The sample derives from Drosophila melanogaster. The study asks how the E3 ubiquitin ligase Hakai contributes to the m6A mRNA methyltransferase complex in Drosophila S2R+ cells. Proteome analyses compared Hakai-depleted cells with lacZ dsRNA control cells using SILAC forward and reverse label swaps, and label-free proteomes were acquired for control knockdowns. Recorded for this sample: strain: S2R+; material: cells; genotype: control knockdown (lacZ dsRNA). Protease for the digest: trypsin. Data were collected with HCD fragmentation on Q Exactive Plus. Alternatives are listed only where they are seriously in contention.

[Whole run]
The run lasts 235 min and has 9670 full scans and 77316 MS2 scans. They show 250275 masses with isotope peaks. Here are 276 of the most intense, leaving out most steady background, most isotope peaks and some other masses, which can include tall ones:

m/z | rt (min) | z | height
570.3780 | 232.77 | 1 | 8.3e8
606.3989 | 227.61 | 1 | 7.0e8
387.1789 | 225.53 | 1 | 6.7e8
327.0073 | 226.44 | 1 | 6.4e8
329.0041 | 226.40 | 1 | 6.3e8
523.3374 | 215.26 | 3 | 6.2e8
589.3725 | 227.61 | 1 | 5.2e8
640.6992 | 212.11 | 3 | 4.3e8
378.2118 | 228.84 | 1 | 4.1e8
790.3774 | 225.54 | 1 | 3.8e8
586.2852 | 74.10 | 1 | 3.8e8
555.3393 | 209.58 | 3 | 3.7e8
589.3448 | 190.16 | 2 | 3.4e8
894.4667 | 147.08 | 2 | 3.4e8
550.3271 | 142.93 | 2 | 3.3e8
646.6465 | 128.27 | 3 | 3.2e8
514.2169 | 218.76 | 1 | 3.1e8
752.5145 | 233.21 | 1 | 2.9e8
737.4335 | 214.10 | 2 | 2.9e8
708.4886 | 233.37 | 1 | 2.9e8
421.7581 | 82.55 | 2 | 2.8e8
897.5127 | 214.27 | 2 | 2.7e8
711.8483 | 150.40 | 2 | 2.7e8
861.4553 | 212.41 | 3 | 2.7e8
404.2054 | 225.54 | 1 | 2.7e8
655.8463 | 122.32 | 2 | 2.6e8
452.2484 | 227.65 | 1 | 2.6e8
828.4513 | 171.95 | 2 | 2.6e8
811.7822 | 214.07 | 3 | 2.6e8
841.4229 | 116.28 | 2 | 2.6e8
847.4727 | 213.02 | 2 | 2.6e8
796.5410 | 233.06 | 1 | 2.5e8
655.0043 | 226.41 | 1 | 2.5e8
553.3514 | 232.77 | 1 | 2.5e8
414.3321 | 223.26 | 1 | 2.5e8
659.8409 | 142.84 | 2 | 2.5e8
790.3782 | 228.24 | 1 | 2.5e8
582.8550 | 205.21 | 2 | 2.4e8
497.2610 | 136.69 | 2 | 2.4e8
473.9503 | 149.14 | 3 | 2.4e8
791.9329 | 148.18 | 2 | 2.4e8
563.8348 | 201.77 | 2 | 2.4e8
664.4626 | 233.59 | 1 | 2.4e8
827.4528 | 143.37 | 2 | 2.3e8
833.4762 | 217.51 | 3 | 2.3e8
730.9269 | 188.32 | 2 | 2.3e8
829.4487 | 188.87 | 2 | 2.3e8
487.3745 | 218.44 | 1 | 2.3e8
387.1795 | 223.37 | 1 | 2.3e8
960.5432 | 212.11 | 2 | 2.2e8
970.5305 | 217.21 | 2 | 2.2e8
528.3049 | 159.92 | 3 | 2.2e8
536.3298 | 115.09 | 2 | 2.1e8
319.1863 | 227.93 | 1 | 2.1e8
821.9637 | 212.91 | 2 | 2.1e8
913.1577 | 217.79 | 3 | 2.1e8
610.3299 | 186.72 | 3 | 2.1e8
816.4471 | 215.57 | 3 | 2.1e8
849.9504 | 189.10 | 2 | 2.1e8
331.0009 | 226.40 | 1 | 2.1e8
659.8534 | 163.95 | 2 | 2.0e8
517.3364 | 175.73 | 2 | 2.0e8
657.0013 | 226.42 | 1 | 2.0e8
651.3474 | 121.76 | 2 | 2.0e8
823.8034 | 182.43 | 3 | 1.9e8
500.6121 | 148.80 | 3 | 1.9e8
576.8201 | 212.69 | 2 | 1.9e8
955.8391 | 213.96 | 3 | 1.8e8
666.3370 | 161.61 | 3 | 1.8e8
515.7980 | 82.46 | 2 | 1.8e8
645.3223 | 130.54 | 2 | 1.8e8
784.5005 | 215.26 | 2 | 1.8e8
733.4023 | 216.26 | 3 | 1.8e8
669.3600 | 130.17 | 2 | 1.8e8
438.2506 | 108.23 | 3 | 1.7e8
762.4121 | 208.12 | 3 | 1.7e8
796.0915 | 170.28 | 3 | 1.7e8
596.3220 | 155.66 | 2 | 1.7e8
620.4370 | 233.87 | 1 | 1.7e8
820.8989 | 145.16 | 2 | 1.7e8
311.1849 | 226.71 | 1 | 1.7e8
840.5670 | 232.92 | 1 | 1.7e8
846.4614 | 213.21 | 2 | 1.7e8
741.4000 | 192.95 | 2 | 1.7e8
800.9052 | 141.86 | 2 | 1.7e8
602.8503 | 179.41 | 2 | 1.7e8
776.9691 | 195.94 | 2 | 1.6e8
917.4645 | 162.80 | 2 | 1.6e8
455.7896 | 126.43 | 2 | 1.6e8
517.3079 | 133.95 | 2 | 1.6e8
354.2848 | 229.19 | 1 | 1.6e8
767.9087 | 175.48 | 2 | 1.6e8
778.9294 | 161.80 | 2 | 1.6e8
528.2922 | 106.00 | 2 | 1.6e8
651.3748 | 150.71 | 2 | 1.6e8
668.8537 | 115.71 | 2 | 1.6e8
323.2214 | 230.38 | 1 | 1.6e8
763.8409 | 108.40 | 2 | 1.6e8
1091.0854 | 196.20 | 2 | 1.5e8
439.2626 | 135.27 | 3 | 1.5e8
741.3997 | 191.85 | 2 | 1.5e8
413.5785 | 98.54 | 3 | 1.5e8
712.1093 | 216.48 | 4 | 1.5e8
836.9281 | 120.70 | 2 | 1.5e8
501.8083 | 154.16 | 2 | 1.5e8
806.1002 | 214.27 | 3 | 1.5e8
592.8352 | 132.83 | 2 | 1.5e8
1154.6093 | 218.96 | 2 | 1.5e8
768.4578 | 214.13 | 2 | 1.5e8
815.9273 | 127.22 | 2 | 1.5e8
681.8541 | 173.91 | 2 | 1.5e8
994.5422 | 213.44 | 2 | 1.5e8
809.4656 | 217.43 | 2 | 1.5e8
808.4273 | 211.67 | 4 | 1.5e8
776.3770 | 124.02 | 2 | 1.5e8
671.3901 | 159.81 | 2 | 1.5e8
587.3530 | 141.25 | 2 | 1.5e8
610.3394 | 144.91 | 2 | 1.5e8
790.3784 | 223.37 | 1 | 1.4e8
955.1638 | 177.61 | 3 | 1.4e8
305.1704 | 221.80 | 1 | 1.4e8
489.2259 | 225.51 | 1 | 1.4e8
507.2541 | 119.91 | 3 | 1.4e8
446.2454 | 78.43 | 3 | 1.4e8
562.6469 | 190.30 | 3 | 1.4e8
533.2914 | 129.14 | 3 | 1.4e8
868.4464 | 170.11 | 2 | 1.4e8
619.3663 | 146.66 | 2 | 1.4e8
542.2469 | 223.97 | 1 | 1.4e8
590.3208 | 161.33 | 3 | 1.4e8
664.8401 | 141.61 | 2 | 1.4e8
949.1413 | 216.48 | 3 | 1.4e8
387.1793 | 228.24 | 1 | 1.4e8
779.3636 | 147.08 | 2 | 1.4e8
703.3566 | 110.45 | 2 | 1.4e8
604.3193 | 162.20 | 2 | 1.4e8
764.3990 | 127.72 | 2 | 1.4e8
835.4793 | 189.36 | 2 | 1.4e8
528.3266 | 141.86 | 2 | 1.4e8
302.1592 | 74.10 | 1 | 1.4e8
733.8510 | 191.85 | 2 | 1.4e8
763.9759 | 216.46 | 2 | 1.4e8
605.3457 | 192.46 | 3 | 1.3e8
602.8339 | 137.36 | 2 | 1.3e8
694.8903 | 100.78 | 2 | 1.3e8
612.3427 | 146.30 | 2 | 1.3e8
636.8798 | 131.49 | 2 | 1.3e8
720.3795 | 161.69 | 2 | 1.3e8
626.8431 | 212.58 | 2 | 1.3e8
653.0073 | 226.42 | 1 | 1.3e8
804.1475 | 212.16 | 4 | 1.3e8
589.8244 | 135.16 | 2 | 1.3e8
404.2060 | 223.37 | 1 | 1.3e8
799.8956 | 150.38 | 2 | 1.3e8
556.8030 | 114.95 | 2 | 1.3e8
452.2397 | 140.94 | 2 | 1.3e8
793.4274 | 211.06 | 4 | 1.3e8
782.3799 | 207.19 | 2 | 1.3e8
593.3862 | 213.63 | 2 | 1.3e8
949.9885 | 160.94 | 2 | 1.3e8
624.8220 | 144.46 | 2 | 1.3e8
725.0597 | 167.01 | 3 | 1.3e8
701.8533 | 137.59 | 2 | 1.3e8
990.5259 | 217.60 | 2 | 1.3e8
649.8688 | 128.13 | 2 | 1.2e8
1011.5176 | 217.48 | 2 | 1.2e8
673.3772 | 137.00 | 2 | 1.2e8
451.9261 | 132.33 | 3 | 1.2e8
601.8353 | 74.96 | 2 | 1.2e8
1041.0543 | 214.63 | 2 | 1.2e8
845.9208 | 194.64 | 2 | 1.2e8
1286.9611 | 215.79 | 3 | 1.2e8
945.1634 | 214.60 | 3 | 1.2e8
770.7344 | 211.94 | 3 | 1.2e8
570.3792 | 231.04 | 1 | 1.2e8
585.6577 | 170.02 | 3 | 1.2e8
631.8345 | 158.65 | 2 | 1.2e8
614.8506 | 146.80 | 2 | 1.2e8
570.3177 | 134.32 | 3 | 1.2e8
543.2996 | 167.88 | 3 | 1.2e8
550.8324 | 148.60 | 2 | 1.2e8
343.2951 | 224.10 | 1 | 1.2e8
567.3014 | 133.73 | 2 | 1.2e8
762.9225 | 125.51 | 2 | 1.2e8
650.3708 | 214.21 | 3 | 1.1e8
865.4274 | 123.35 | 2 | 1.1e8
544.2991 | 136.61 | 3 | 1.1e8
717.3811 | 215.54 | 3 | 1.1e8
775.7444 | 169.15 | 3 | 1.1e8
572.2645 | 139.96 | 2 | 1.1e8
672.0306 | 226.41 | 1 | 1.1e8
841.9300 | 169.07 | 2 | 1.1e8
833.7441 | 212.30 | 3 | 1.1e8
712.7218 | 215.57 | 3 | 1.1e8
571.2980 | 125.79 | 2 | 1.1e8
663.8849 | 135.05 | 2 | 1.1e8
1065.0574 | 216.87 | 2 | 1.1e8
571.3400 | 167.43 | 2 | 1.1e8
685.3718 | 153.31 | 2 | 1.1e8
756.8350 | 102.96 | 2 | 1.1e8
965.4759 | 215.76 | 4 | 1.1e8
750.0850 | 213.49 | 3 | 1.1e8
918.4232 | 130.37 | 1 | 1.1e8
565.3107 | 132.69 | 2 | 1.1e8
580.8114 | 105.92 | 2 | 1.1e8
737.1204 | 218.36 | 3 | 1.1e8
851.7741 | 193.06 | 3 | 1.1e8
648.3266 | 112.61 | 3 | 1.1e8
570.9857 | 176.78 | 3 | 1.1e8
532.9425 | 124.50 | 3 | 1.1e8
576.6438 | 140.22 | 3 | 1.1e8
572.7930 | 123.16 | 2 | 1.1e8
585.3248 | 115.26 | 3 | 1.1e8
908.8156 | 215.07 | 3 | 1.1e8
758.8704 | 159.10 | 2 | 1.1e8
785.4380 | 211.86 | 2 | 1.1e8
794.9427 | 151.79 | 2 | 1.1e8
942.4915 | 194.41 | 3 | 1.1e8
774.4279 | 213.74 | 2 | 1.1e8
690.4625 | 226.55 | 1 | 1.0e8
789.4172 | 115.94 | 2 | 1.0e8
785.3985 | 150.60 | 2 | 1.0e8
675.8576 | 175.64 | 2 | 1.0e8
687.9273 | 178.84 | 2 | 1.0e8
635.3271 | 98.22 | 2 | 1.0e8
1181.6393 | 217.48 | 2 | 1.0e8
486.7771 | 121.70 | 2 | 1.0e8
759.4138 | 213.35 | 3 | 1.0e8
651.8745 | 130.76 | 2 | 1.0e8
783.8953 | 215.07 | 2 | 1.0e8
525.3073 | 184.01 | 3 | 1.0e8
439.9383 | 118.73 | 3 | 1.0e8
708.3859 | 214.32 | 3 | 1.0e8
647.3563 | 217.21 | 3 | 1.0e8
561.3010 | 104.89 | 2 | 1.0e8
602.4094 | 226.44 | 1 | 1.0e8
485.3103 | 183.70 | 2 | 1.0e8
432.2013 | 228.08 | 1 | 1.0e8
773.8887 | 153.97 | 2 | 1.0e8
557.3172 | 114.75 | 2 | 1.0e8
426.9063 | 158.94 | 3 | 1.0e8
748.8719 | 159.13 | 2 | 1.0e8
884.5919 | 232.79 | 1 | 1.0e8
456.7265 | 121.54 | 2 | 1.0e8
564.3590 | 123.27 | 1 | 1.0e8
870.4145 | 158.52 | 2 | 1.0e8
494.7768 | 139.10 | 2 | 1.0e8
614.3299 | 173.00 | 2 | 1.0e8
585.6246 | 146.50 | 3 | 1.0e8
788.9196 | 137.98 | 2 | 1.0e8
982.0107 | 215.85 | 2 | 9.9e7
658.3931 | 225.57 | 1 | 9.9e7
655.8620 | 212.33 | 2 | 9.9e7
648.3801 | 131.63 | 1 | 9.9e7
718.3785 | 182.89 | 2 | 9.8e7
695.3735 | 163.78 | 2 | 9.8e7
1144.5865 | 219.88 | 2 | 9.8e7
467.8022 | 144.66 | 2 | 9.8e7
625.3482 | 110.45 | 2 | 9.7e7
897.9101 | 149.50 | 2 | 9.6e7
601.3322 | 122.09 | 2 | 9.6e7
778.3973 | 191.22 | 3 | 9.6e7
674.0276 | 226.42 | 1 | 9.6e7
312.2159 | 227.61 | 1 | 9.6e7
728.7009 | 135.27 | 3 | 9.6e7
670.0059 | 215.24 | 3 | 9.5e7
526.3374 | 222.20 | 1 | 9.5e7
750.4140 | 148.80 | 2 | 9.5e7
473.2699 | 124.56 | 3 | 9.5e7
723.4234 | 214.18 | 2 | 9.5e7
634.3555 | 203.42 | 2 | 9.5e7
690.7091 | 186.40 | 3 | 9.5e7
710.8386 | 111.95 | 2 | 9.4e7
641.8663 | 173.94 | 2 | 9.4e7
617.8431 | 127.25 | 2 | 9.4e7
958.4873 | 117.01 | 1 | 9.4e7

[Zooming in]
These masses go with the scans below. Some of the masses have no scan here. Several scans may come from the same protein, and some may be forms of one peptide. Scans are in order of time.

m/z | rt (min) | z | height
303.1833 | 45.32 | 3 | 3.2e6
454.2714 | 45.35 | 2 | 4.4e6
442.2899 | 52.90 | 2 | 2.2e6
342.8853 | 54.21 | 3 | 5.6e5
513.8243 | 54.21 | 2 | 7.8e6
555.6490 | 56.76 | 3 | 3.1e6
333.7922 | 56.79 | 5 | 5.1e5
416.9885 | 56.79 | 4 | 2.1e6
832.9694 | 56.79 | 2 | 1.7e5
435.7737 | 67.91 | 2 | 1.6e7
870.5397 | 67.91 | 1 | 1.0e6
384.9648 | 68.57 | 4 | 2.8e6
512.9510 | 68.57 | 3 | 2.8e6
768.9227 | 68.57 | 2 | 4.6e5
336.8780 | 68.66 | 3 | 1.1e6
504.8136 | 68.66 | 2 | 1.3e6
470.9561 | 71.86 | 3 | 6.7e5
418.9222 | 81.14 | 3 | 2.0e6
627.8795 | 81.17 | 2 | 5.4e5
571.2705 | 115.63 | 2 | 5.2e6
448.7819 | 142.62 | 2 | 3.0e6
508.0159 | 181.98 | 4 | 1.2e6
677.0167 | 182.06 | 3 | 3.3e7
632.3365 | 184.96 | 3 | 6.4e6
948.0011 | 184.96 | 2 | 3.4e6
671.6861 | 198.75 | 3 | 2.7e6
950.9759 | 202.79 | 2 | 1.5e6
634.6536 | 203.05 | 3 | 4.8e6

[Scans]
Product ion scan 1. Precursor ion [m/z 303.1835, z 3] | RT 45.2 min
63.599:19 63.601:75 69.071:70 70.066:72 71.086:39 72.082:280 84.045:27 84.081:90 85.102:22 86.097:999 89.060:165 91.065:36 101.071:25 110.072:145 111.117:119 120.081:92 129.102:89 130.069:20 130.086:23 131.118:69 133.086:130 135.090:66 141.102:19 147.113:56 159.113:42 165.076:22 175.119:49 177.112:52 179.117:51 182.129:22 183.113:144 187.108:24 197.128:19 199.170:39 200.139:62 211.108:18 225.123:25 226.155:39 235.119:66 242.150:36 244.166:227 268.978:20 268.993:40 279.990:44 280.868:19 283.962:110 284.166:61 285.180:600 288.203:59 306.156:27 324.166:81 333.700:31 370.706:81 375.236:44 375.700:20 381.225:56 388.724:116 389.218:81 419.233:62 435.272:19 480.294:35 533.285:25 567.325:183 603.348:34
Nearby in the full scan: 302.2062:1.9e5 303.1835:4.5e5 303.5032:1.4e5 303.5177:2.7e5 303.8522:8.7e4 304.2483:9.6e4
Ion assignments: {"147.113": "y1", "244.166": "y2", "381.225": "y3", "480.294": "y4", "567.325": "y5", "284.166": "y5++", "333.700": "y6++", "242.150": "b2", "129.102": "y1-H2O", "130.086": "y1-NH3", "226.155": "y2-H2O", "388.724": "y7-H2O++", "389.218": "y7-NH3++", "225.123": "b2-NH3", "159.113": "int VS-CO", "187.108": "int VS", "235.119": "int HP", "306.156": "int SVH-H2O", "324.166": "int SVH", "70.066": "immonium P", "72.082": "immonium V", "84.045": "immonium Q-NH3", "84.081": "immonium K-NH3", "86.097": "immonium L/I", "101.071": "immonium Q", "110.072": "immonium H"}
Putative peptide: IQVSVHPK
Probability: 99%
Source protein: Bifunctional glutamate/proline--tRNA ligase (GluProRS, P28668)

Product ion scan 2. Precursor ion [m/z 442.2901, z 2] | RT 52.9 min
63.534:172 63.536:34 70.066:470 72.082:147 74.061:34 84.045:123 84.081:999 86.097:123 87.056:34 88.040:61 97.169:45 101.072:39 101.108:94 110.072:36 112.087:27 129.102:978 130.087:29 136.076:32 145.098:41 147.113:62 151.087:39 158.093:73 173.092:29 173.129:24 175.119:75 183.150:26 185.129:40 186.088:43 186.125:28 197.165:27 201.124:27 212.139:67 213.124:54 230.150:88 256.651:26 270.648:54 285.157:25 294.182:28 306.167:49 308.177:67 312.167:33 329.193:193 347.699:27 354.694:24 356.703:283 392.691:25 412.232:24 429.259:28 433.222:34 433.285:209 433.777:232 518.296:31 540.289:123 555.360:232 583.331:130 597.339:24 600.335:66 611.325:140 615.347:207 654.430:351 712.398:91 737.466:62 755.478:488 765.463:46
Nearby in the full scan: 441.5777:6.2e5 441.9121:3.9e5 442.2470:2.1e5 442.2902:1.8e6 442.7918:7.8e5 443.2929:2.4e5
Ion assignments: {"175.119": "y1", "329.193": "y3", "555.360": "y5", "654.430": "y6", "755.478": "y7", "230.150": "b2", "158.093": "y1-NH3", "312.167": "y3-NH3", "737.466": "y7-H2O", "212.139": "b2-H2O", "213.124": "b2-NH3", "101.108": "a1", "433.285": "p-H2O++", "433.777": "p-NH3++", "70.066": "immonium P", "72.082": "immonium V", "74.061": "immonium T", "84.081": "immonium K-NH3", "86.097": "immonium L/I", "112.087": "immonium R-NH3"}
Putative peptide: KTVLLGPR
Probability: 99%
Source protein: Bifunctional glutamate/proline--tRNA ligase (GluProRS, P28668)
Another precursor seems to contribute: RPGTQAPPTLER, 3+, precursor 441.58. Ions: b4 412.232, y4 518.296, b5 540.289, b6 611.325, y5 615.347, y6 712.398

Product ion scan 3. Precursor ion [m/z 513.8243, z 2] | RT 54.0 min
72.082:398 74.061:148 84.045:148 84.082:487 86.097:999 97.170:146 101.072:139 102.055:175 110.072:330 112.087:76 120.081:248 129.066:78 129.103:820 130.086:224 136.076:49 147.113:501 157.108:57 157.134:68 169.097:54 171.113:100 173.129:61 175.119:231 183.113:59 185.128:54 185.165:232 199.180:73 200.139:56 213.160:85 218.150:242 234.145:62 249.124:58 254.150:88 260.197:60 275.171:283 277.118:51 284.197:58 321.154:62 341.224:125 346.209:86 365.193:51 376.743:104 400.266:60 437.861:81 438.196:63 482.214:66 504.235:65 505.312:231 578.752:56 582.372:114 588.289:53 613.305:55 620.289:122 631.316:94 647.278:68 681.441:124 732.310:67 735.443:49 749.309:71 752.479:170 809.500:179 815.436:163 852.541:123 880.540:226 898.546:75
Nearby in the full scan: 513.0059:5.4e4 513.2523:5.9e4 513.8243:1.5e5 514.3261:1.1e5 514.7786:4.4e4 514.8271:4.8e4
Ion assignments: {"147.113": "y1", "218.150": "y2", "275.171": "y3", "346.209": "y4", "582.372": "b5", "681.441": "b6", "341.224": "b6++", "752.479": "b7", "376.743": "b7++", "809.500": "b8", "880.540": "b9", "129.103": "y1-H2O", "130.086": "y1-NH3", "200.139": "y2-H2O", "852.541": "a9", "505.312": "p-NH3++", "101.072": "int AG-CO", "129.066": "int AG", "171.113": "int VA", "185.165": "int VI-CO", "213.160": "int VI", "72.082": "immonium V", "84.082": "immonium K-NH3", "86.097": "immonium L/I", "112.087": "immonium R-NH3"}
Putative peptide: RVIVNVAGAK
Probability: 99%
Source protein: Bifunctional glutamate/proline--tRNA ligase (GluProRS, P28668)

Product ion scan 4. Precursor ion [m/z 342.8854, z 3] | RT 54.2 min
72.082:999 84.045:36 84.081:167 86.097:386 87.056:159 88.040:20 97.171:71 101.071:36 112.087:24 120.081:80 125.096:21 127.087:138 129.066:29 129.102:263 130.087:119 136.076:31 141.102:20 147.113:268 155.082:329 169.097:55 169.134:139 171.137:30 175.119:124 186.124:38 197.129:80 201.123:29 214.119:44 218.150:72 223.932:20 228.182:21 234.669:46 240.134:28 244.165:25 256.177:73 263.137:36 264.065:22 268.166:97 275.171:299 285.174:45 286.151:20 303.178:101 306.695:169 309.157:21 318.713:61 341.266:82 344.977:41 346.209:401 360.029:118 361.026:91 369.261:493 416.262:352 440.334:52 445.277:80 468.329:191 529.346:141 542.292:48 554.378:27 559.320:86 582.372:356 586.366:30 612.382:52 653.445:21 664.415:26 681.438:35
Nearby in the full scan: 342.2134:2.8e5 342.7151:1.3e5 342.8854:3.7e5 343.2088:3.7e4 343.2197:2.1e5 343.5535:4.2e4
Same neutral mass as scan 3, at another charge and at about the same time. The peaks in common include scan 3's b5, b6, y1, y2, y3 and y4.
Ion assignments: {"147.113": "y1", "218.150": "y2", "275.171": "y3", "346.209": "y4", "445.277": "y5", "559.320": "y6", "256.177": "b2", "369.261": "b3", "468.329": "b4", "234.669": "b4++", "582.372": "b5", "681.438": "b6", "129.102": "y1-H2O", "130.087": "y1-NH3", "201.123": "y2-NH3", "542.292": "y6-NH3", "120.081": "b2-NH3++", "664.415": "b6-NH3", "228.182": "a2", "341.266": "a3", "440.334": "a4", "554.378": "a5", "653.445": "a6", "101.071": "int AG-CO", "129.066": "int AG", "186.124": "int VN-CO", "214.119": "int VN", "72.082": "immonium V", "84.081": "immonium K-NH3", "86.097": "immonium L/I", "87.056": "immonium N", "112.087": "immonium R-NH3"}
Putative peptide: RVIVNVAGAK
Probability: 99%
Source protein: Bifunctional glutamate/proline--tRNA ligase (GluProRS, P28668)

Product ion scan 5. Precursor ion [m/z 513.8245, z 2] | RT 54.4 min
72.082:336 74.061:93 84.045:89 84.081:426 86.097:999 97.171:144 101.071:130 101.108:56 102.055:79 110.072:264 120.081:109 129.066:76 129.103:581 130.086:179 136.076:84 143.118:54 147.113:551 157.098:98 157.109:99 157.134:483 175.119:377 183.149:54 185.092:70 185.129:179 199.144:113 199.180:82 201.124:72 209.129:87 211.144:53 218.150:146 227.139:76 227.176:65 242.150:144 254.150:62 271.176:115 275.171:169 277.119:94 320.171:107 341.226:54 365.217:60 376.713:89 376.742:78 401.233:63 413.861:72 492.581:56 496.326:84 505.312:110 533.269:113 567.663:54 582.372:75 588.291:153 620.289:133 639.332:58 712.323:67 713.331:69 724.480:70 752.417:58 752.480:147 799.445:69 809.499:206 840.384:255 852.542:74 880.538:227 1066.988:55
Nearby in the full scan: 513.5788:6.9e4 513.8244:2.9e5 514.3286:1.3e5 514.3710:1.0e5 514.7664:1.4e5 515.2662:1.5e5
The same neutral mass as scan 4, in a different charge state and at about the same time. Shared peaks include scan 4's b5, y1, y2 and y3.
Ion assignments: {"147.113": "y1", "218.150": "y2", "275.171": "y3", "582.372": "b5", "341.226": "b6++", "752.480": "b7", "376.742": "b7++", "809.499": "b8", "880.538": "b9", "129.103": "y1-H2O", "130.086": "y1-NH3", "201.124": "y2-NH3", "724.480": "a7", "852.542": "a9", "505.312": "p-NH3++", "72.082": "immonium V", "84.081": "immonium K-NH3", "86.097": "immonium L/I", "101.108": "immonium K"}
Putative peptide: RVIVNVAGAK
Probability: 98%
Source protein: Bifunctional glutamate/proline--tRNA ligase (GluProRS, P28668)

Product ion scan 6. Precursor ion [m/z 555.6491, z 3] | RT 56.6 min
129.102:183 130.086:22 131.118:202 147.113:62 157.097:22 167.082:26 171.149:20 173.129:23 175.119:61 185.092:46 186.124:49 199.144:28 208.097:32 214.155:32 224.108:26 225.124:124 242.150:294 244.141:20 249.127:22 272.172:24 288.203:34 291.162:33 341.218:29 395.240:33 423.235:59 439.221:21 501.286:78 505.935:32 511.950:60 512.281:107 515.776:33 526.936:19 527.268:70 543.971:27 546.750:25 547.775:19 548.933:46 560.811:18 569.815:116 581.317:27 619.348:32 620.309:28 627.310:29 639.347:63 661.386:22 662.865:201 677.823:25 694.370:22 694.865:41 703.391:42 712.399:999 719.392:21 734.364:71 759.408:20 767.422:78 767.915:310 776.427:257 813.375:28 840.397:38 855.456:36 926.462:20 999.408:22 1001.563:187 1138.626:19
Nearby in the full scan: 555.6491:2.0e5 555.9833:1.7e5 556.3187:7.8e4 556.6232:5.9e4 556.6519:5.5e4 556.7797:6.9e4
Relative to scan 1, this peptide measures about 757.40 Da heavier. Shared peaks include scan 1's b2 and y1. Shifted by that mass, divided by the ion's charge: that scan's y2 to 1001.563 (y9 here), y3 to 1138.626 (y10 here), y5++ to 662.865 (y12++ here), y6++ to 712.399 (y13++ here).
Ion assignments: {"147.113": "y1", "661.386": "y6", "1001.563": "y9", "501.286": "y9++", "1138.626": "y10", "569.815": "y10++", "619.348": "y11++", "662.865": "y12++", "712.399": "y13++", "242.150": "b2", "341.218": "b3", "129.102": "y1-H2O", "130.086": "y1-NH3", "560.811": "y10-H2O++", "703.391": "y13-H2O++", "767.422": "y14-H2O++", "767.915": "y14-NH3++", "225.124": "b2-NH3", "214.155": "a2", "186.124": "int GK", "423.235": "int VSVH"}
Putative peptide: IQVSVHPKDESLGKK
Probability: 99%
Source protein: Bifunctional glutamate/proline--tRNA ligase (GluProRS, P28668)

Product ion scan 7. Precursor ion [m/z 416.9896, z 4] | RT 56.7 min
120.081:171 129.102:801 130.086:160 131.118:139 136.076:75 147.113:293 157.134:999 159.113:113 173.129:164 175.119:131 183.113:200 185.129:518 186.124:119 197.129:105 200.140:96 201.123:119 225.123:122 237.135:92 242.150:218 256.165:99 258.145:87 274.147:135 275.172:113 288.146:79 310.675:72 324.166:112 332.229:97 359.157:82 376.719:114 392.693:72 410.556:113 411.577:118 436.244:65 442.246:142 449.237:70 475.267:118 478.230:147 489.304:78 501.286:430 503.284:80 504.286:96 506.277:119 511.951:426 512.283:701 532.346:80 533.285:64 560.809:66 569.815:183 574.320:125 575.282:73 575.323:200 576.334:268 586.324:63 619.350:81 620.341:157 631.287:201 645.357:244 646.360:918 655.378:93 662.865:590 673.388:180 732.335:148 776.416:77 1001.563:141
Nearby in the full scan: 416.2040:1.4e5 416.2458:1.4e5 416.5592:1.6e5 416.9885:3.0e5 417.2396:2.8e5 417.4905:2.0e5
Same neutral mass as scan 6, in a different charge state and at about the same time. Recurring here: scan 6's b2, y1, y9, y9++, y10++, y11++ and y12++.
Ion assignments: {"147.113": "y1", "332.229": "y3", "532.346": "y5", "776.416": "y7", "1001.563": "y9", "501.286": "y9++", "569.815": "y10++", "619.350": "y11++", "662.865": "y12++", "442.246": "y12+++", "475.267": "y13+++", "242.150": "b2", "129.102": "y1-H2O", "130.086": "y1-NH3", "560.809": "y10-H2O++", "225.123": "b2-NH3", "258.145": "int SLG", "324.166": "int SVH"}
Putative peptide: IQVSVHPKDESLGKK
Probability: 99%
Source protein: Bifunctional glutamate/proline--tRNA ligase (GluProRS, P28668)

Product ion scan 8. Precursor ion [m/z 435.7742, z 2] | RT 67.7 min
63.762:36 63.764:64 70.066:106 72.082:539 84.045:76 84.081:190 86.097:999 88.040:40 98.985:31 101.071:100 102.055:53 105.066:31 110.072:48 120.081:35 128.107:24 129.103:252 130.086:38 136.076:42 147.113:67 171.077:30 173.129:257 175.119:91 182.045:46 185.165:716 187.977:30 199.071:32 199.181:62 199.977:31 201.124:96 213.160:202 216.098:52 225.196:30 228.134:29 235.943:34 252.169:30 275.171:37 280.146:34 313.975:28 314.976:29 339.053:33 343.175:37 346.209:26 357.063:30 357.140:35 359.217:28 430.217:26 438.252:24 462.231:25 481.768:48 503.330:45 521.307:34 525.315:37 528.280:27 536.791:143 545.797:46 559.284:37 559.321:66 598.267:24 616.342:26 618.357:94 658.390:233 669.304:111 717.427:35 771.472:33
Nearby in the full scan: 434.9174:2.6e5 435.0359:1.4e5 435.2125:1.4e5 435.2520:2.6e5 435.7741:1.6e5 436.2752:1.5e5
Relative to scan 3, this peptide measures about 156.10 Da lighter. Recurring here: scan 3's y1, y3 and y4.
Ion assignments: {"147.113": "y1", "275.171": "y3", "346.209": "y4", "559.321": "y6", "658.390": "y7", "771.472": "y8", "213.160": "b2", "129.103": "y1-H2O", "130.086": "y1-NH3", "201.124": "y2-NH3", "185.165": "a2", "228.134": "int VAG", "72.082": "immonium V", "84.081": "immonium K-NH3", "86.097": "immonium L/I"}
Putative peptide: VIVNVAGAK
Probability: 99%
Source protein: Bifunctional glutamate/proline--tRNA ligase (GluProRS, P28668)

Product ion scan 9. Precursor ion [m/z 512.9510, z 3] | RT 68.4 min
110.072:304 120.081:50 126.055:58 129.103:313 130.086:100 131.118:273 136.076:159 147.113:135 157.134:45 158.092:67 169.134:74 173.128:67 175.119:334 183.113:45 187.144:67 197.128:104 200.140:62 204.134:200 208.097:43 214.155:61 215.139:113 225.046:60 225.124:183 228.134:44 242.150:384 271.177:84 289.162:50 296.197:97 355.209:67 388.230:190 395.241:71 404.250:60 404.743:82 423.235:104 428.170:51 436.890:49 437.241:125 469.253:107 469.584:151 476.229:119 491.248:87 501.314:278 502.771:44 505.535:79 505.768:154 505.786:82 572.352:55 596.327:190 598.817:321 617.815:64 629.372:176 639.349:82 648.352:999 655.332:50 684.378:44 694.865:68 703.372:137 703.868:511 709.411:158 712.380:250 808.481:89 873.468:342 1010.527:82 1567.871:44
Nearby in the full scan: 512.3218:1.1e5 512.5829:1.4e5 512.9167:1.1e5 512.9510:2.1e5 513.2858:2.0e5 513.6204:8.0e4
Compared with scan 6, this peptide measures about 128.09 Da lighter. Recurring here: scan 6's b2 and y1. Moved by the same mass, divided by the ion's charge: scan 6's y9 to 873.468 (y8 here), y9++ to 437.241 (y8++ here), y10 to 1010.527 (y9 here), y10++ to 505.768 (y9++ here), y12++ to 598.817 (y11++ here).
Ion assignments: {"147.113": "y1", "204.134": "y2", "404.250": "y4", "873.468": "y8", "437.241": "y8++", "1010.527": "y9", "505.768": "y9++", "598.817": "y11++", "648.352": "y12++", "712.380": "y13++", "242.150": "b2", "129.103": "y1-H2O", "130.086": "y1-NH3", "639.349": "y12-H2O++", "703.372": "y13-H2O++", "703.868": "y13-NH3++", "225.124": "b2-NH3", "214.155": "a2", "200.140": "int QV-CO", "228.134": "int QV", "423.235": "int VSVH", "110.072": "immonium H"}
Putative peptide: IQVSVHPKDESLGK
Probability: 99%
Source protein: Bifunctional glutamate/proline--tRNA ligase (GluProRS, P28668)

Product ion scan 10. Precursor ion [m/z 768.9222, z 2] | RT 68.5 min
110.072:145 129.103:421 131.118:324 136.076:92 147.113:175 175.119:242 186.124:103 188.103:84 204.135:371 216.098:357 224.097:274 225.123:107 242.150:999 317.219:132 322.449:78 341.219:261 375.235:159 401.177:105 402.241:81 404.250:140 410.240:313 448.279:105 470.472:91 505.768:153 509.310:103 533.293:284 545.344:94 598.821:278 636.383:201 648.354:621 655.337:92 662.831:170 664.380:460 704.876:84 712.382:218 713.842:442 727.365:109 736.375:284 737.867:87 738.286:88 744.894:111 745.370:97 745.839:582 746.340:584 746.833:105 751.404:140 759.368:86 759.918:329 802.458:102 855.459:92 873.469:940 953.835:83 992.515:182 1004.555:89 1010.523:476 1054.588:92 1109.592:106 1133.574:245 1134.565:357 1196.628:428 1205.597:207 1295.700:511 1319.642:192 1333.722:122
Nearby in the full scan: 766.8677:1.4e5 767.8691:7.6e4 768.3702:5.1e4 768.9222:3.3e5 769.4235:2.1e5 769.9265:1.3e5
The same neutral mass as scan 9, at another charge and at about the same time. Shared peaks include scan 9's y2, y4, y8, y9, y9++, y11++, y12++ and y13++.
Ion assignments: {"147.113": "y1", "204.135": "y2", "317.219": "y3", "404.250": "y4", "533.293": "y5", "873.469": "y8", "1010.523": "y9", "505.768": "y9++", "1109.592": "y10", "1196.628": "y11", "598.821": "y11++", "1295.700": "y12", "648.354": "y12++", "712.382": "y13++", "242.150": "b2", "341.219": "b3", "664.380": "b6", "1004.555": "b9", "1333.722": "b12", "129.103": "y1-H2O", "186.124": "y2-H2O", "855.459": "y8-H2O", "992.515": "y9-H2O", "225.123": "b2-NH3", "410.240": "b4-H2O", "509.310": "b5-H2O", "636.383": "a6", "759.918": "p-H2O++", "110.072": "immonium H"}
Putative peptide: IQVSVHPKDESLGK
Probability: 99%
Source protein: Bifunctional glutamate/proline--tRNA ligase (GluProRS, P28668)

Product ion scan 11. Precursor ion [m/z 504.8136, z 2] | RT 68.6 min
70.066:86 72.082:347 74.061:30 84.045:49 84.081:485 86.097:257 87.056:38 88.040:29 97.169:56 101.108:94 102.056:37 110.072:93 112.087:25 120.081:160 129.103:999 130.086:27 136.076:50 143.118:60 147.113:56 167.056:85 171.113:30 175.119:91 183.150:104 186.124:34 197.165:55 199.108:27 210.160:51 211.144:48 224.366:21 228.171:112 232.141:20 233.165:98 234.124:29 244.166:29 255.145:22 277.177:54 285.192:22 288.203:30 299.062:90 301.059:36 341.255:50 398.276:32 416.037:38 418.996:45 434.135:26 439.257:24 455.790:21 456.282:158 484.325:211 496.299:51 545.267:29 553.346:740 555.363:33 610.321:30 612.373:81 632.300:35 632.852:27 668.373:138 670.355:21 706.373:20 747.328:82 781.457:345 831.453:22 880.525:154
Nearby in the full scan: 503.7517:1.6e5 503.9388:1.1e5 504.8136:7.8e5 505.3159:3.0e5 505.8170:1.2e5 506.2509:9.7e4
Ion assignments: {"175.119": "y1", "553.346": "y5", "277.177": "y5++", "668.373": "y6", "781.457": "y7", "880.525": "y8", "228.171": "b2", "341.255": "b3", "456.282": "b4", "255.145": "y2-NH3", "210.160": "b2-H2O", "211.144": "b2-NH3", "439.257": "b4-NH3", "101.108": "a1", "496.299": "p-NH3++", "70.066": "immonium P", "72.082": "immonium V", "84.081": "immonium K-NH3", "86.097": "immonium L/I", "88.040": "immonium D", "112.087": "immonium R-NH3"}
Putative peptide: KVIDPIAPR
Probability: 99%
Source protein: Bifunctional glutamate/proline--tRNA ligase (GluProRS, P28668)

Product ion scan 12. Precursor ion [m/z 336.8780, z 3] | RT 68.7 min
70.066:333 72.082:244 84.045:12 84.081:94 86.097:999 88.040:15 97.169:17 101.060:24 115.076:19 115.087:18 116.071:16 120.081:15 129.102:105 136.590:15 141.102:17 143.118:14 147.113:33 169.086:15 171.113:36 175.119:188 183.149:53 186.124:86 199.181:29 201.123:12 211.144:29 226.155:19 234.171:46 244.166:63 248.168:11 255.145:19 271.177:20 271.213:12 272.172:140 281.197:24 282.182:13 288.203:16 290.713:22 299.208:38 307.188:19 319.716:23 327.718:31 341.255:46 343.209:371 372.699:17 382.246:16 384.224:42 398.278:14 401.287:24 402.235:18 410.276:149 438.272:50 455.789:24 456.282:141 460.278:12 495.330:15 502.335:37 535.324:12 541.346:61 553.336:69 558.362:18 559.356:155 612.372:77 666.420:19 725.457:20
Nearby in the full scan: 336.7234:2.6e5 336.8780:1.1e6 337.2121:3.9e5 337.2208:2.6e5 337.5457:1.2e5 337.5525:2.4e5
Same neutral mass as scan 11, at another charge and at about the same time. Recurring here: that scan's b3, b4 and y1.
Ion assignments: {"175.119": "y1", "272.172": "y2", "136.590": "y2++", "343.209": "y3", "341.255": "b3", "456.282": "b4", "553.336": "b5", "666.420": "b6", "255.145": "y2-NH3", "211.144": "b2-NH3", "438.272": "b4-H2O", "535.324": "b5-H2O", "282.182": "int PIA", "70.066": "immonium P", "72.082": "immonium V", "84.081": "immonium K-NH3", "86.097": "immonium L/I", "88.040": "immonium D"}
Putative peptide: KVIDPIAPR
Probability: 99%
Source protein: Bifunctional glutamate/proline--tRNA ligase (GluProRS, P28668)

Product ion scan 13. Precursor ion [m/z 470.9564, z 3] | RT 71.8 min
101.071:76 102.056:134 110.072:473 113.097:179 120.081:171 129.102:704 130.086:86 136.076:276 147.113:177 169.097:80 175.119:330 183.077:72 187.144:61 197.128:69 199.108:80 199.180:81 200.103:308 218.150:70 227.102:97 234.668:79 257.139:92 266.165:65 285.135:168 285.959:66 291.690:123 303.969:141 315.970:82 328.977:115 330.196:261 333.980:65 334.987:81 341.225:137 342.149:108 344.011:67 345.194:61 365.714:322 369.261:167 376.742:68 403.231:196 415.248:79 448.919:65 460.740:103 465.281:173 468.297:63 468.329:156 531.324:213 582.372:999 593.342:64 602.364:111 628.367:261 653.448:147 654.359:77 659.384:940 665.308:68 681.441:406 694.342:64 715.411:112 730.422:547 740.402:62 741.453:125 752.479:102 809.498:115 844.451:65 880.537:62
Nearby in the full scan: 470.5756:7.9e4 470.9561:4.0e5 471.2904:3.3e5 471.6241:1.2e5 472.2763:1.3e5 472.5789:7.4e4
Compared with scan 5, this peptide measures about 384.21 Da heavier. Recurring here: scan 5's b5, b6++, b7, b7++, b8 and b9. Moved by the same mass: that scan's y1 to 531.324 (y4 here), y2 to 602.364 (y5 here), y3 to 659.384 (y6 here).
Ion assignments: {"175.119": "y1", "403.231": "y3", "531.324": "y4", "266.165": "y4++", "602.364": "y5", "659.384": "y6", "330.196": "y6++", "730.422": "y7", "365.714": "y7++", "415.248": "y8++", "369.261": "b3", "468.329": "b4", "234.668": "b4++", "582.372": "b5", "291.690": "b5++", "681.441": "b6", "341.225": "b6++", "752.479": "b7", "376.742": "b7++", "809.498": "b8", "880.537": "b9", "653.448": "a6", "465.281": "p-NH3+++", "200.103": "int AGA", "102.056": "immonium E"}
Putative peptide: RVIVNVAGAKVER
Probability: 99%
Source protein: Bifunctional glutamate/proline--tRNA ligase (GluProRS, P28668)

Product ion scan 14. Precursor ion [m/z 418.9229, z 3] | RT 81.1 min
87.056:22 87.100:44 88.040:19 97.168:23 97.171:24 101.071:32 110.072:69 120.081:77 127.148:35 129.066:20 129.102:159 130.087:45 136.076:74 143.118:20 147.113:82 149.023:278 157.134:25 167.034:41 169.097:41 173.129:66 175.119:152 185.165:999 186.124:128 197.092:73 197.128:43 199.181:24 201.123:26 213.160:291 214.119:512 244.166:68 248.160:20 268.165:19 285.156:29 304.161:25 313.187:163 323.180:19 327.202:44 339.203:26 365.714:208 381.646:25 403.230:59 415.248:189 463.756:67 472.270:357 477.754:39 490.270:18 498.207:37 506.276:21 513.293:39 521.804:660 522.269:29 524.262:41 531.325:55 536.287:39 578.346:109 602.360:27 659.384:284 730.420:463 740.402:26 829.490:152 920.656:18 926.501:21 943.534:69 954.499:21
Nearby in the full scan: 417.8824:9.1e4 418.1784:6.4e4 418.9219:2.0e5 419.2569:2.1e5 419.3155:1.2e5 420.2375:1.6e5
Relative to scan 13, the neutral mass is about 156.10 Da lighter. Recurring here: that scan's y1, y3, y4, y5, y6, y7, y7++ and y8++. Moved by the same mass: scan 13's b3 to 213.160 (b2 here).
Ion assignments: {"175.119": "y1", "304.161": "y2", "403.230": "y3", "531.325": "y4", "602.360": "y5", "659.384": "y6", "730.420": "y7", "365.714": "y7++", "829.490": "y8", "415.248": "y8++", "943.534": "y9", "472.270": "y9++", "521.804": "y10++", "578.346": "y11++", "213.160": "b2", "926.501": "y9-NH3", "463.756": "y9-NH3++", "513.293": "y10-NH3++", "185.165": "a2", "101.071": "int AG-CO", "129.066": "int AG", "186.124": "int VN-CO", "214.119": "int VN", "285.156": "int NVA", "313.187": "int VNV", "327.202": "int IVN", "87.056": "immonium N"}
Putative peptide: VIVNVAGAKVER
Probability: 99%
Source protein: Bifunctional glutamate/proline--tRNA ligase (GluProRS, P28668)

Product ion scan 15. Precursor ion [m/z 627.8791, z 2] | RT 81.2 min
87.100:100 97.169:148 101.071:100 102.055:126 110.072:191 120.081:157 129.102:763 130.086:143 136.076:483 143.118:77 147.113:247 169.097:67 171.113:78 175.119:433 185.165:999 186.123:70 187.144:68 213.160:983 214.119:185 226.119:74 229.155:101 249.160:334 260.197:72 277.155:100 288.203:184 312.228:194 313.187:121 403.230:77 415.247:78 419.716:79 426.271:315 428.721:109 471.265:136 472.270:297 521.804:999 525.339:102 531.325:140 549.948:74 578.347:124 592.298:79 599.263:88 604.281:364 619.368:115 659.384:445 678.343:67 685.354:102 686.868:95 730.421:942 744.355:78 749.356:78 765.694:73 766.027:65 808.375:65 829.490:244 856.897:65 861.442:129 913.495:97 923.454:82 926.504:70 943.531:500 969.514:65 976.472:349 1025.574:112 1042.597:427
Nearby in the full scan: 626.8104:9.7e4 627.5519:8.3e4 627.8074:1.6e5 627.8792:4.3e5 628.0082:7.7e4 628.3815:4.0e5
The same neutral mass as scan 14, in a different charge state and at about the same time. Shared peaks include that scan's y6, y7, y8, y8++, y9, y9++, y10++ and y11++.
Ion assignments: {"175.119": "y1", "403.230": "y3", "531.325": "y4", "659.384": "y6", "730.421": "y7", "829.490": "y8", "415.247": "y8++", "943.531": "y9", "472.270": "y9++", "1042.597": "y10", "521.804": "y10++", "578.347": "y11++", "213.160": "b2", "312.228": "b3", "426.271": "b4", "525.339": "b5", "926.504": "y9-NH3", "1025.574": "y10-NH3", "185.165": "a2", "619.368": "p-NH3++", "143.118": "int VA-CO", "171.113": "int VA", "186.123": "int VN-CO", "214.119": "int VN", "313.187": "int VNV", "102.055": "immonium E"}
Putative peptide: VIVNVAGAKVER
Probability: 99%
Source protein: Bifunctional glutamate/proline--tRNA ligase (GluProRS, P28668)

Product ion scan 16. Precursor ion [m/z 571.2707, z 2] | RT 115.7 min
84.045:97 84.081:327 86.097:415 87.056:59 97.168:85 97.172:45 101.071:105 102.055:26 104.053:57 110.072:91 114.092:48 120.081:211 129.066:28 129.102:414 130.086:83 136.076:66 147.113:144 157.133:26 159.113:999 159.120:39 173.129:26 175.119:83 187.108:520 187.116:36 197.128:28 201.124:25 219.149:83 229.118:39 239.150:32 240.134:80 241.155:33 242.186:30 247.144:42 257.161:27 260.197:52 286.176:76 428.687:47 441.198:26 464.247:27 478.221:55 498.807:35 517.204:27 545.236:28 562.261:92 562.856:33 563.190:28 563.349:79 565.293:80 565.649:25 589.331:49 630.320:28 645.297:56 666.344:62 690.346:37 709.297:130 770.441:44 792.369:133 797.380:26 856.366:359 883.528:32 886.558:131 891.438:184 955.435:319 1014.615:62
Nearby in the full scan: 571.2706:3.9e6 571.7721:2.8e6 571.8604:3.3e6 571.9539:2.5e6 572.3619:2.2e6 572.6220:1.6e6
Ion assignments: {"147.113": "y1", "562.261": "y4", "709.297": "y5", "856.366": "y6", "428.687": "y6++", "955.435": "y7", "478.221": "y7++", "187.108": "b2", "286.176": "b3", "129.102": "y1-H2O", "130.086": "y1-NH3", "545.236": "y4-NH3", "645.297": "y5-CH4SO", "792.369": "y6-CH4SO", "891.438": "y7-CH4SO", "159.113": "a2", "219.149": "int VF-CO", "247.144": "int VF", "563.190": "int M(ox)NWD", "84.081": "immonium K-NH3", "87.056": "immonium N", "104.053": "immonium M", "120.081": "immonium F"}
Putative peptide: SVVFM(ox)NWDK
Probability: 99%
Source protein: Bifunctional glutamate/proline--tRNA ligase (GluProRS, P28668)

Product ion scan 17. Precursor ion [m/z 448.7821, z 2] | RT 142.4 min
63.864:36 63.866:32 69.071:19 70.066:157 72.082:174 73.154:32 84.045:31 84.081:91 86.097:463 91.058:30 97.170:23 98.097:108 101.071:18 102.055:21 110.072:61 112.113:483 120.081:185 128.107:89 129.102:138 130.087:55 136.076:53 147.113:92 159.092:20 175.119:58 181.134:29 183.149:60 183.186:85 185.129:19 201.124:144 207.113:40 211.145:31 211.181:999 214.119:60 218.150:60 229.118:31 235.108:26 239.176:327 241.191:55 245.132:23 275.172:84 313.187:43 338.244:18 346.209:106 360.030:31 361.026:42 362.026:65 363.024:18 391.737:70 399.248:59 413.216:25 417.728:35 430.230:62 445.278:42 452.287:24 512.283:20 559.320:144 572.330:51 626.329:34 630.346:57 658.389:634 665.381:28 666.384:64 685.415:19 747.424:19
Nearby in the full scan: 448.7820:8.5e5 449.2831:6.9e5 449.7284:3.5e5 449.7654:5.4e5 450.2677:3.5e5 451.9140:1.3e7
Relative to scan 8, this peptide measures about 26.02 Da heavier. Shared peaks include that scan's y1, y3, y4, y6 and y7. Shifted by that mass: scan 8's b2 to 239.176.
Ion assignments: {"147.113": "y1", "218.150": "y2", "275.172": "y3", "346.209": "y4", "445.278": "y5", "559.320": "y6", "658.389": "y7", "239.176": "b2", "338.244": "b3", "452.287": "b4", "129.102": "y1-H2O", "130.087": "y1-NH3", "201.124": "y2-NH3", "98.097": "a1", "211.181": "a2", "214.119": "int VN", "313.187": "int VNV", "72.082": "immonium V", "84.081": "immonium K-NH3", "86.097": "immonium L/I"}
Putative peptide: (+26)-VIVNVAGAK
Probability: 80%
Source protein: Bifunctional glutamate/proline--tRNA ligase (GluProRS, P28668), if the peptide is right

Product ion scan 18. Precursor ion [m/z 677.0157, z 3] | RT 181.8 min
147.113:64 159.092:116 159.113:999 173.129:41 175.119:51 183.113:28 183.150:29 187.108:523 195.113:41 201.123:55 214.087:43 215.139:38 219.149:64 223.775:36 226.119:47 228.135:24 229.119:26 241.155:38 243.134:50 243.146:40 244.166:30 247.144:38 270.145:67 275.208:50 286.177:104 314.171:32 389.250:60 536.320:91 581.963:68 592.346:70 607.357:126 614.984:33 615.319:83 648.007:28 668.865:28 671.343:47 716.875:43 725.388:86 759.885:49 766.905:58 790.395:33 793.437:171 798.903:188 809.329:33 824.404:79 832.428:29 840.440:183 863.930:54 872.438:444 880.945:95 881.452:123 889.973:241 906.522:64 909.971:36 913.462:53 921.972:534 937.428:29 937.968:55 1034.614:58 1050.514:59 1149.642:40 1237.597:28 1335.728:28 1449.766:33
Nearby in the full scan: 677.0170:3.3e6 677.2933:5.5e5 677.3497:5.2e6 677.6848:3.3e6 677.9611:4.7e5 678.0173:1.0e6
Compared with scan 16, this peptide measures about 887.50 Da heavier. Shared peaks include that scan's b2, b3 and y1. Shifted by that mass, divided by the ion's charge: that scan's y4 to 1449.766 (y11 here), y6++ to 872.438 (y13++ here), y7++ to 921.972 (y14++ here).
Ion assignments: {"147.113": "y1", "275.208": "y2", "389.250": "y3", "536.320": "y4", "607.357": "y5", "793.437": "y6", "906.522": "y7", "1034.614": "y8", "1149.642": "y9", "1335.728": "y10", "1449.766": "y11", "725.388": "y11++", "798.903": "y12++", "872.438": "y13++", "581.963": "y13+++", "921.972": "y14++", "614.984": "y14+++", "648.007": "y15+++", "187.108": "b2", "286.177": "b3", "716.875": "y11-NH3++", "766.905": "y12-CH4SO++", "790.395": "y12-NH3++", "840.440": "y13-CH4SO++", "863.930": "y13-NH3++", "889.973": "y14-CH4SO++", "913.462": "y14-NH3++", "159.113": "a2", "671.343": "p-NH3+++", "219.149": "int VF-CO", "243.146": "int NK", "247.144": "int VF", "159.092": "immonium W"}
Putative peptide: SVVFM(ox)NWDKIWAFNKK
Probability: 99%
Source protein: Bifunctional glutamate/proline--tRNA ligase (GluProRS, P28668)

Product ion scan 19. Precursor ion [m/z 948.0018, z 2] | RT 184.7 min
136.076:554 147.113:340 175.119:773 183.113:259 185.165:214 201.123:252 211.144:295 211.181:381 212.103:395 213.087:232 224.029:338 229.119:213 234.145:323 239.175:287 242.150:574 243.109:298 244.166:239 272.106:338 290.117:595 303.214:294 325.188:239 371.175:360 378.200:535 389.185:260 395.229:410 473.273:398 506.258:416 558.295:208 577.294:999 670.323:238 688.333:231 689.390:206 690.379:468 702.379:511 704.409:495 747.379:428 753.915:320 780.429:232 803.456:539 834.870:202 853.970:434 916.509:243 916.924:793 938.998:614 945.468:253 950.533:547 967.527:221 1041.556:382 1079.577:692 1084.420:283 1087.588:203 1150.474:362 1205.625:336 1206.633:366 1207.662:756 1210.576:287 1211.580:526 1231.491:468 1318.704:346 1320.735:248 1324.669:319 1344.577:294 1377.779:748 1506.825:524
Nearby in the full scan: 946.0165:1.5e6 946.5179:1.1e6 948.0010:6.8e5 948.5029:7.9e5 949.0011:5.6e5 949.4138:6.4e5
Ion assignments: {"147.113": "y1", "234.145": "y2", "378.200": "y4", "506.258": "y5", "577.294": "y6", "690.379": "y7", "803.456": "y8", "950.533": "y9", "1079.577": "y10", "1207.662": "y11", "1320.735": "y12", "1377.779": "y13", "689.390": "y13++", "1506.825": "y14", "753.915": "y14++", "853.970": "y16++", "290.117": "b3", "389.185": "b4", "688.333": "b7", "945.468": "b9", "1205.625": "b11", "1318.704": "b12", "272.106": "b3-H2O", "371.175": "b4-H2O", "670.323": "b7-H2O", "938.998": "p-H2O++", "183.113": "int TV-H2O", "201.123": "int TV", "229.119": "int VE", "1206.633": "b11 M+1"}
Putative peptide: GMTVEGLKEFIIAQGSSK
Probability: 99%
Source protein: Bifunctional glutamate/proline--tRNA ligase (GluProRS, P28668)

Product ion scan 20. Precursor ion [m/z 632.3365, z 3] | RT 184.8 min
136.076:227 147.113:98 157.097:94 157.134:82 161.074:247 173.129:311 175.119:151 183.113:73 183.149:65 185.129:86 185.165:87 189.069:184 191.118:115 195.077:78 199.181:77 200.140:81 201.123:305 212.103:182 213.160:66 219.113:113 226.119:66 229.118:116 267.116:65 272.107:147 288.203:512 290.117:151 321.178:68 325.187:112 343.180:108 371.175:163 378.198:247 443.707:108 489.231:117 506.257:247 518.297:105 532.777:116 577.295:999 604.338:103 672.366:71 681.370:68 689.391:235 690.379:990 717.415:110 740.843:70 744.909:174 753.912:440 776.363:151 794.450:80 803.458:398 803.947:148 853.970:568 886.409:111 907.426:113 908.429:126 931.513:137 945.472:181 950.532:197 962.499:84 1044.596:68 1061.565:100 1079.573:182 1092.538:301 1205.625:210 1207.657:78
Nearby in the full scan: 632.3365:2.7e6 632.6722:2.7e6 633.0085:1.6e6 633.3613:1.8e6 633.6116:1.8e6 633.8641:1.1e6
Same neutral mass as scan 19, at another charge and at about the same time. Recurring here: scan 19's y6, y7, y8, y9, y10, y13++, y14++ and y16++.
Ion assignments: {"147.113": "y1", "321.178": "y3", "378.198": "y4", "506.257": "y5", "577.295": "y6", "690.379": "y7", "803.458": "y8", "950.532": "y9", "1079.573": "y10", "604.338": "y11++", "689.391": "y13++", "753.912": "y14++", "853.970": "y16++", "189.069": "b2", "290.117": "b3", "945.472": "b9", "1092.538": "b10", "1205.625": "b11", "489.231": "y5-NH3", "672.366": "y7-H2O", "1061.565": "y10-H2O", "744.909": "y14-H2O++", "272.107": "b3-H2O", "371.175": "b4-H2O", "161.074": "a2", "157.134": "int IA-CO", "173.129": "int TV-CO", "183.113": "int TV-H2O", "185.129": "int IA", "201.123": "int TV", "229.118": "int VE", "518.297": "int LKEF"}
Putative peptide: GMTVEGLKEFIIAQGSSK
Probability: 99%
Source protein: Bifunctional glutamate/proline--tRNA ligase (GluProRS, P28668)

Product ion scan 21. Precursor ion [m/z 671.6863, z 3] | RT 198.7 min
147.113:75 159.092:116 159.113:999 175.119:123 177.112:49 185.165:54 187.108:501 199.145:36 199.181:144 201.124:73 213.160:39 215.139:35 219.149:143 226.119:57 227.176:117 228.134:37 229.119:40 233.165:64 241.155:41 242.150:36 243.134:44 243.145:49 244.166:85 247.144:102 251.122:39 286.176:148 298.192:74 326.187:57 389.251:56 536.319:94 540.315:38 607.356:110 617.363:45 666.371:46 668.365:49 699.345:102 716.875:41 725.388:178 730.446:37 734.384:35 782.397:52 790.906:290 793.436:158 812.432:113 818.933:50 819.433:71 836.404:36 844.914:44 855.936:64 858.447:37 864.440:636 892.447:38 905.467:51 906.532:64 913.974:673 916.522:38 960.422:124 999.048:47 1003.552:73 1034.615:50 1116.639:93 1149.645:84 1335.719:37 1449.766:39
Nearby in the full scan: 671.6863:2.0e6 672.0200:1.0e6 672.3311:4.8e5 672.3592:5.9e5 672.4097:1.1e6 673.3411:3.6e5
Compared with scan 18, this peptide measures about 15.99 Da lighter. Recurring here: that scan's y4, y5, y6, y8, y9, y10, y11 and y11++. Moved by the same mass, divided by the ion's charge: that scan's y12++ to 790.906, y13++ to 864.440, y14++ to 913.974.
Ion assignments: {"147.113": "y1", "389.251": "y3", "536.319": "y4", "607.356": "y5", "793.436": "y6", "1034.615": "y8", "1149.645": "y9", "1335.719": "y10", "668.365": "y10++", "1449.766": "y11", "725.388": "y11++", "790.906": "y12++", "864.440": "y13++", "913.974": "y14++", "187.108": "b2", "286.176": "b3", "716.875": "y11-NH3++", "782.397": "y12-NH3++", "905.467": "y14-NH3++", "159.113": "a2", "199.145": "int VV", "219.149": "int VF-CO", "243.145": "int NK", "247.144": "int VF", "159.092": "immonium W"}
Putative peptide: SVVFMNWDKIWAFNKK
Probability: 99%
Source protein: Bifunctional glutamate/proline--tRNA ligase (GluProRS, P28668)

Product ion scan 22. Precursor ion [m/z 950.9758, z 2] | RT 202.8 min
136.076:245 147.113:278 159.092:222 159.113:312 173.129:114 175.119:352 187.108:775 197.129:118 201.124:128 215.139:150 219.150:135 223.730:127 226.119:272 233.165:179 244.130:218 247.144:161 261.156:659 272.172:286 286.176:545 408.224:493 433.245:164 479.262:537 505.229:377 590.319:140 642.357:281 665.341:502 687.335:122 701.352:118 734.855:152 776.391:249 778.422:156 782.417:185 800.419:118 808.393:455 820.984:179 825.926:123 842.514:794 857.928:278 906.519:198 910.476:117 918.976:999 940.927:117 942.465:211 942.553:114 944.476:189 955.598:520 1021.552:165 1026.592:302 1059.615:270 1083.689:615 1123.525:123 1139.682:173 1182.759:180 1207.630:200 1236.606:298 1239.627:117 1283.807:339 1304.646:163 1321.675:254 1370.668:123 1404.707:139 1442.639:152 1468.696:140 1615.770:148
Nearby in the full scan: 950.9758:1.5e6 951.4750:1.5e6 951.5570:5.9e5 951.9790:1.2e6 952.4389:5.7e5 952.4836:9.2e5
Relative to scan 18, the neutral mass is about 128.09 Da lighter. The peaks in common include that scan's b2, b3 and y1. Moved by the same mass: scan 18's y3 to 261.156 (y2 here), y4 to 408.224 (y3 here), y5 to 479.262 (y4 here), y6 to 665.341 (y5 here), y7 to 778.422 (y6 here).
Ion assignments: {"147.113": "y1", "261.156": "y2", "408.224": "y3", "479.262": "y4", "665.341": "y5", "778.422": "y6", "906.519": "y7", "1021.552": "y8", "1207.630": "y9", "1321.675": "y10", "1468.696": "y11", "734.855": "y11++", "1615.770": "y12", "808.393": "y12++", "857.928": "y13++", "187.108": "b2", "286.176": "b3", "433.245": "b4", "1123.525": "b9", "1236.606": "b10", "244.130": "y2-NH3", "1304.646": "y10-NH3", "1404.707": "y11-CH4SO", "776.391": "y12-CH4SO++", "825.926": "y13-CH4SO++", "159.113": "a2", "918.976": "p-CH4SO++", "942.465": "p-NH3++", "219.150": "int VF-CO", "247.144": "int VF", "159.092": "immonium W"}
Putative peptide: SVVFM(ox)NWDKIWAFNK
Probability: 99%
Source protein: Bifunctional glutamate/proline--tRNA ligase (GluProRS, P28668)
Another precursor seems to contribute: FLEDITVKLPVGTSIIR, 2+, precursor 951.06. Ions: y1 175.119, b4 505.229, y8 842.514, y9 955.598, b9 1059.615, y10 1083.689, y11 1182.759, y12 1283.807

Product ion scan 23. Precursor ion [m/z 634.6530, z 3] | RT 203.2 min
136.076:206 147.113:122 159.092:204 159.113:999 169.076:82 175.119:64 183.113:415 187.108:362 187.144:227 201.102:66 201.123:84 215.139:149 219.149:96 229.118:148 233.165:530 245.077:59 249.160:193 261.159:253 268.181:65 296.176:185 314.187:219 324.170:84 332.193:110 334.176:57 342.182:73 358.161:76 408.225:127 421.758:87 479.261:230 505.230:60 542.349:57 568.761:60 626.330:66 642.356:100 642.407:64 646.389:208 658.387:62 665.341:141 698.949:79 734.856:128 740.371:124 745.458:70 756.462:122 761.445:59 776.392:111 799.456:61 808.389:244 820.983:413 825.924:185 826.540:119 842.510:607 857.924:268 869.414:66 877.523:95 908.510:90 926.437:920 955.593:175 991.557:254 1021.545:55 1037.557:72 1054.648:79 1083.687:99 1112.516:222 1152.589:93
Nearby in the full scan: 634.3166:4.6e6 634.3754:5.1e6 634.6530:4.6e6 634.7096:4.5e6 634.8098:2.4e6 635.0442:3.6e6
Ion assignments: {"147.113": "y1", "261.159": "y2", "408.225": "y3", "479.261": "y4", "665.341": "y5", "1021.545": "y8", "734.856": "y11++", "808.389": "y12++", "857.924": "y13++", "187.108": "b2", "776.392": "y12-CH4SO++", "825.924": "y13-CH4SO++", "869.414": "b14-NH3++", "159.113": "a2", "159.092": "immonium W"}
Putative peptide: SVVFM(ox)NWDKIWAFNK with an M+1 precursor
Probability: 80%
Could also be: SVVFMNW(ox)DKIWAFNK with an M+1 precursor [15%]
Positional isomers that this scan does not fully resolve.
Source protein: Bifunctional glutamate/proline--tRNA ligase (GluProRS, P28668)

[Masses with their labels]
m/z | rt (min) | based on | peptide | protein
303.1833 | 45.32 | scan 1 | IQVSVHPK | GluProRS
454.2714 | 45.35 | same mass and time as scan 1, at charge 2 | IQVSVHPK | GluProRS
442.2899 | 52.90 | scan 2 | KTVLLGPR | GluProRS
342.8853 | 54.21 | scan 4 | RVIVNVAGAK | GluProRS
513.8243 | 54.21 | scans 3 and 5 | RVIVNVAGAK | GluProRS
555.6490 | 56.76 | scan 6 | IQVSVHPKDESLGKK | GluProRS
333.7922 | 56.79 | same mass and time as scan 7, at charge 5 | IQVSVHPKDESLGKK | GluProRS
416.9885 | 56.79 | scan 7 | IQVSVHPKDESLGKK | GluProRS
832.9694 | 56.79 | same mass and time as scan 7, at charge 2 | IQVSVHPKDESLGKK | GluProRS
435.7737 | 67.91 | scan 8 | VIVNVAGAK | GluProRS
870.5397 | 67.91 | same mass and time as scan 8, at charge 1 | VIVNVAGAK | GluProRS
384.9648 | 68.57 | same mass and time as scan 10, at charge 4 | IQVSVHPKDESLGK | GluProRS
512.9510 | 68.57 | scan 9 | IQVSVHPKDESLGK | GluProRS
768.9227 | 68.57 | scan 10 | IQVSVHPKDESLGK | GluProRS
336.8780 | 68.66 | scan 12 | KVIDPIAPR | GluProRS
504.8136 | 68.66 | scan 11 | KVIDPIAPR | GluProRS
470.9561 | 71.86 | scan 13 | RVIVNVAGAKVER | GluProRS
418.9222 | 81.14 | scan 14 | VIVNVAGAKVER | GluProRS
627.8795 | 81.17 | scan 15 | VIVNVAGAKVER | GluProRS
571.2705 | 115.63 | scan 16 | SVVFM(ox)NWDK | GluProRS
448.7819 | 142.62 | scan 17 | (+26)-VIVNVAGAK (uncertain) | GluProRS, if the peptide is right
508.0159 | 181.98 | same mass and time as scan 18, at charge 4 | SVVFM(ox)NWDKIWAFNKK | GluProRS
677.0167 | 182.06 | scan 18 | SVVFM(ox)NWDKIWAFNKK | GluProRS
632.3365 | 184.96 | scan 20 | GMTVEGLKEFIIAQGSSK | GluProRS
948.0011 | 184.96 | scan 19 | GMTVEGLKEFIIAQGSSK | GluProRS
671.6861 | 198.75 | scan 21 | SVVFMNWDKIWAFNKK | GluProRS
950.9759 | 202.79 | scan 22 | SVVFM(ox)NWDKIWAFNK | GluProRS
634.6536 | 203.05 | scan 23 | SVVFM(ox)NWDKIWAFNK with an M+1 precursor (site uncertain) | GluProRS

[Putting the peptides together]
- Scans 1, 2, 3, 4, 5, 6, 7, 8, 9, 10, 11, 12, 13, 14, 15, 16, 18, 19, 20, 21, 22 and 23: 13 peptides of Bifunctional glutamate/proline--tRNA ligase (GluProRS, P28668). These scans cover residues 471-512 and 521-555 of its 1714 residues. Scan 17 may belong here too.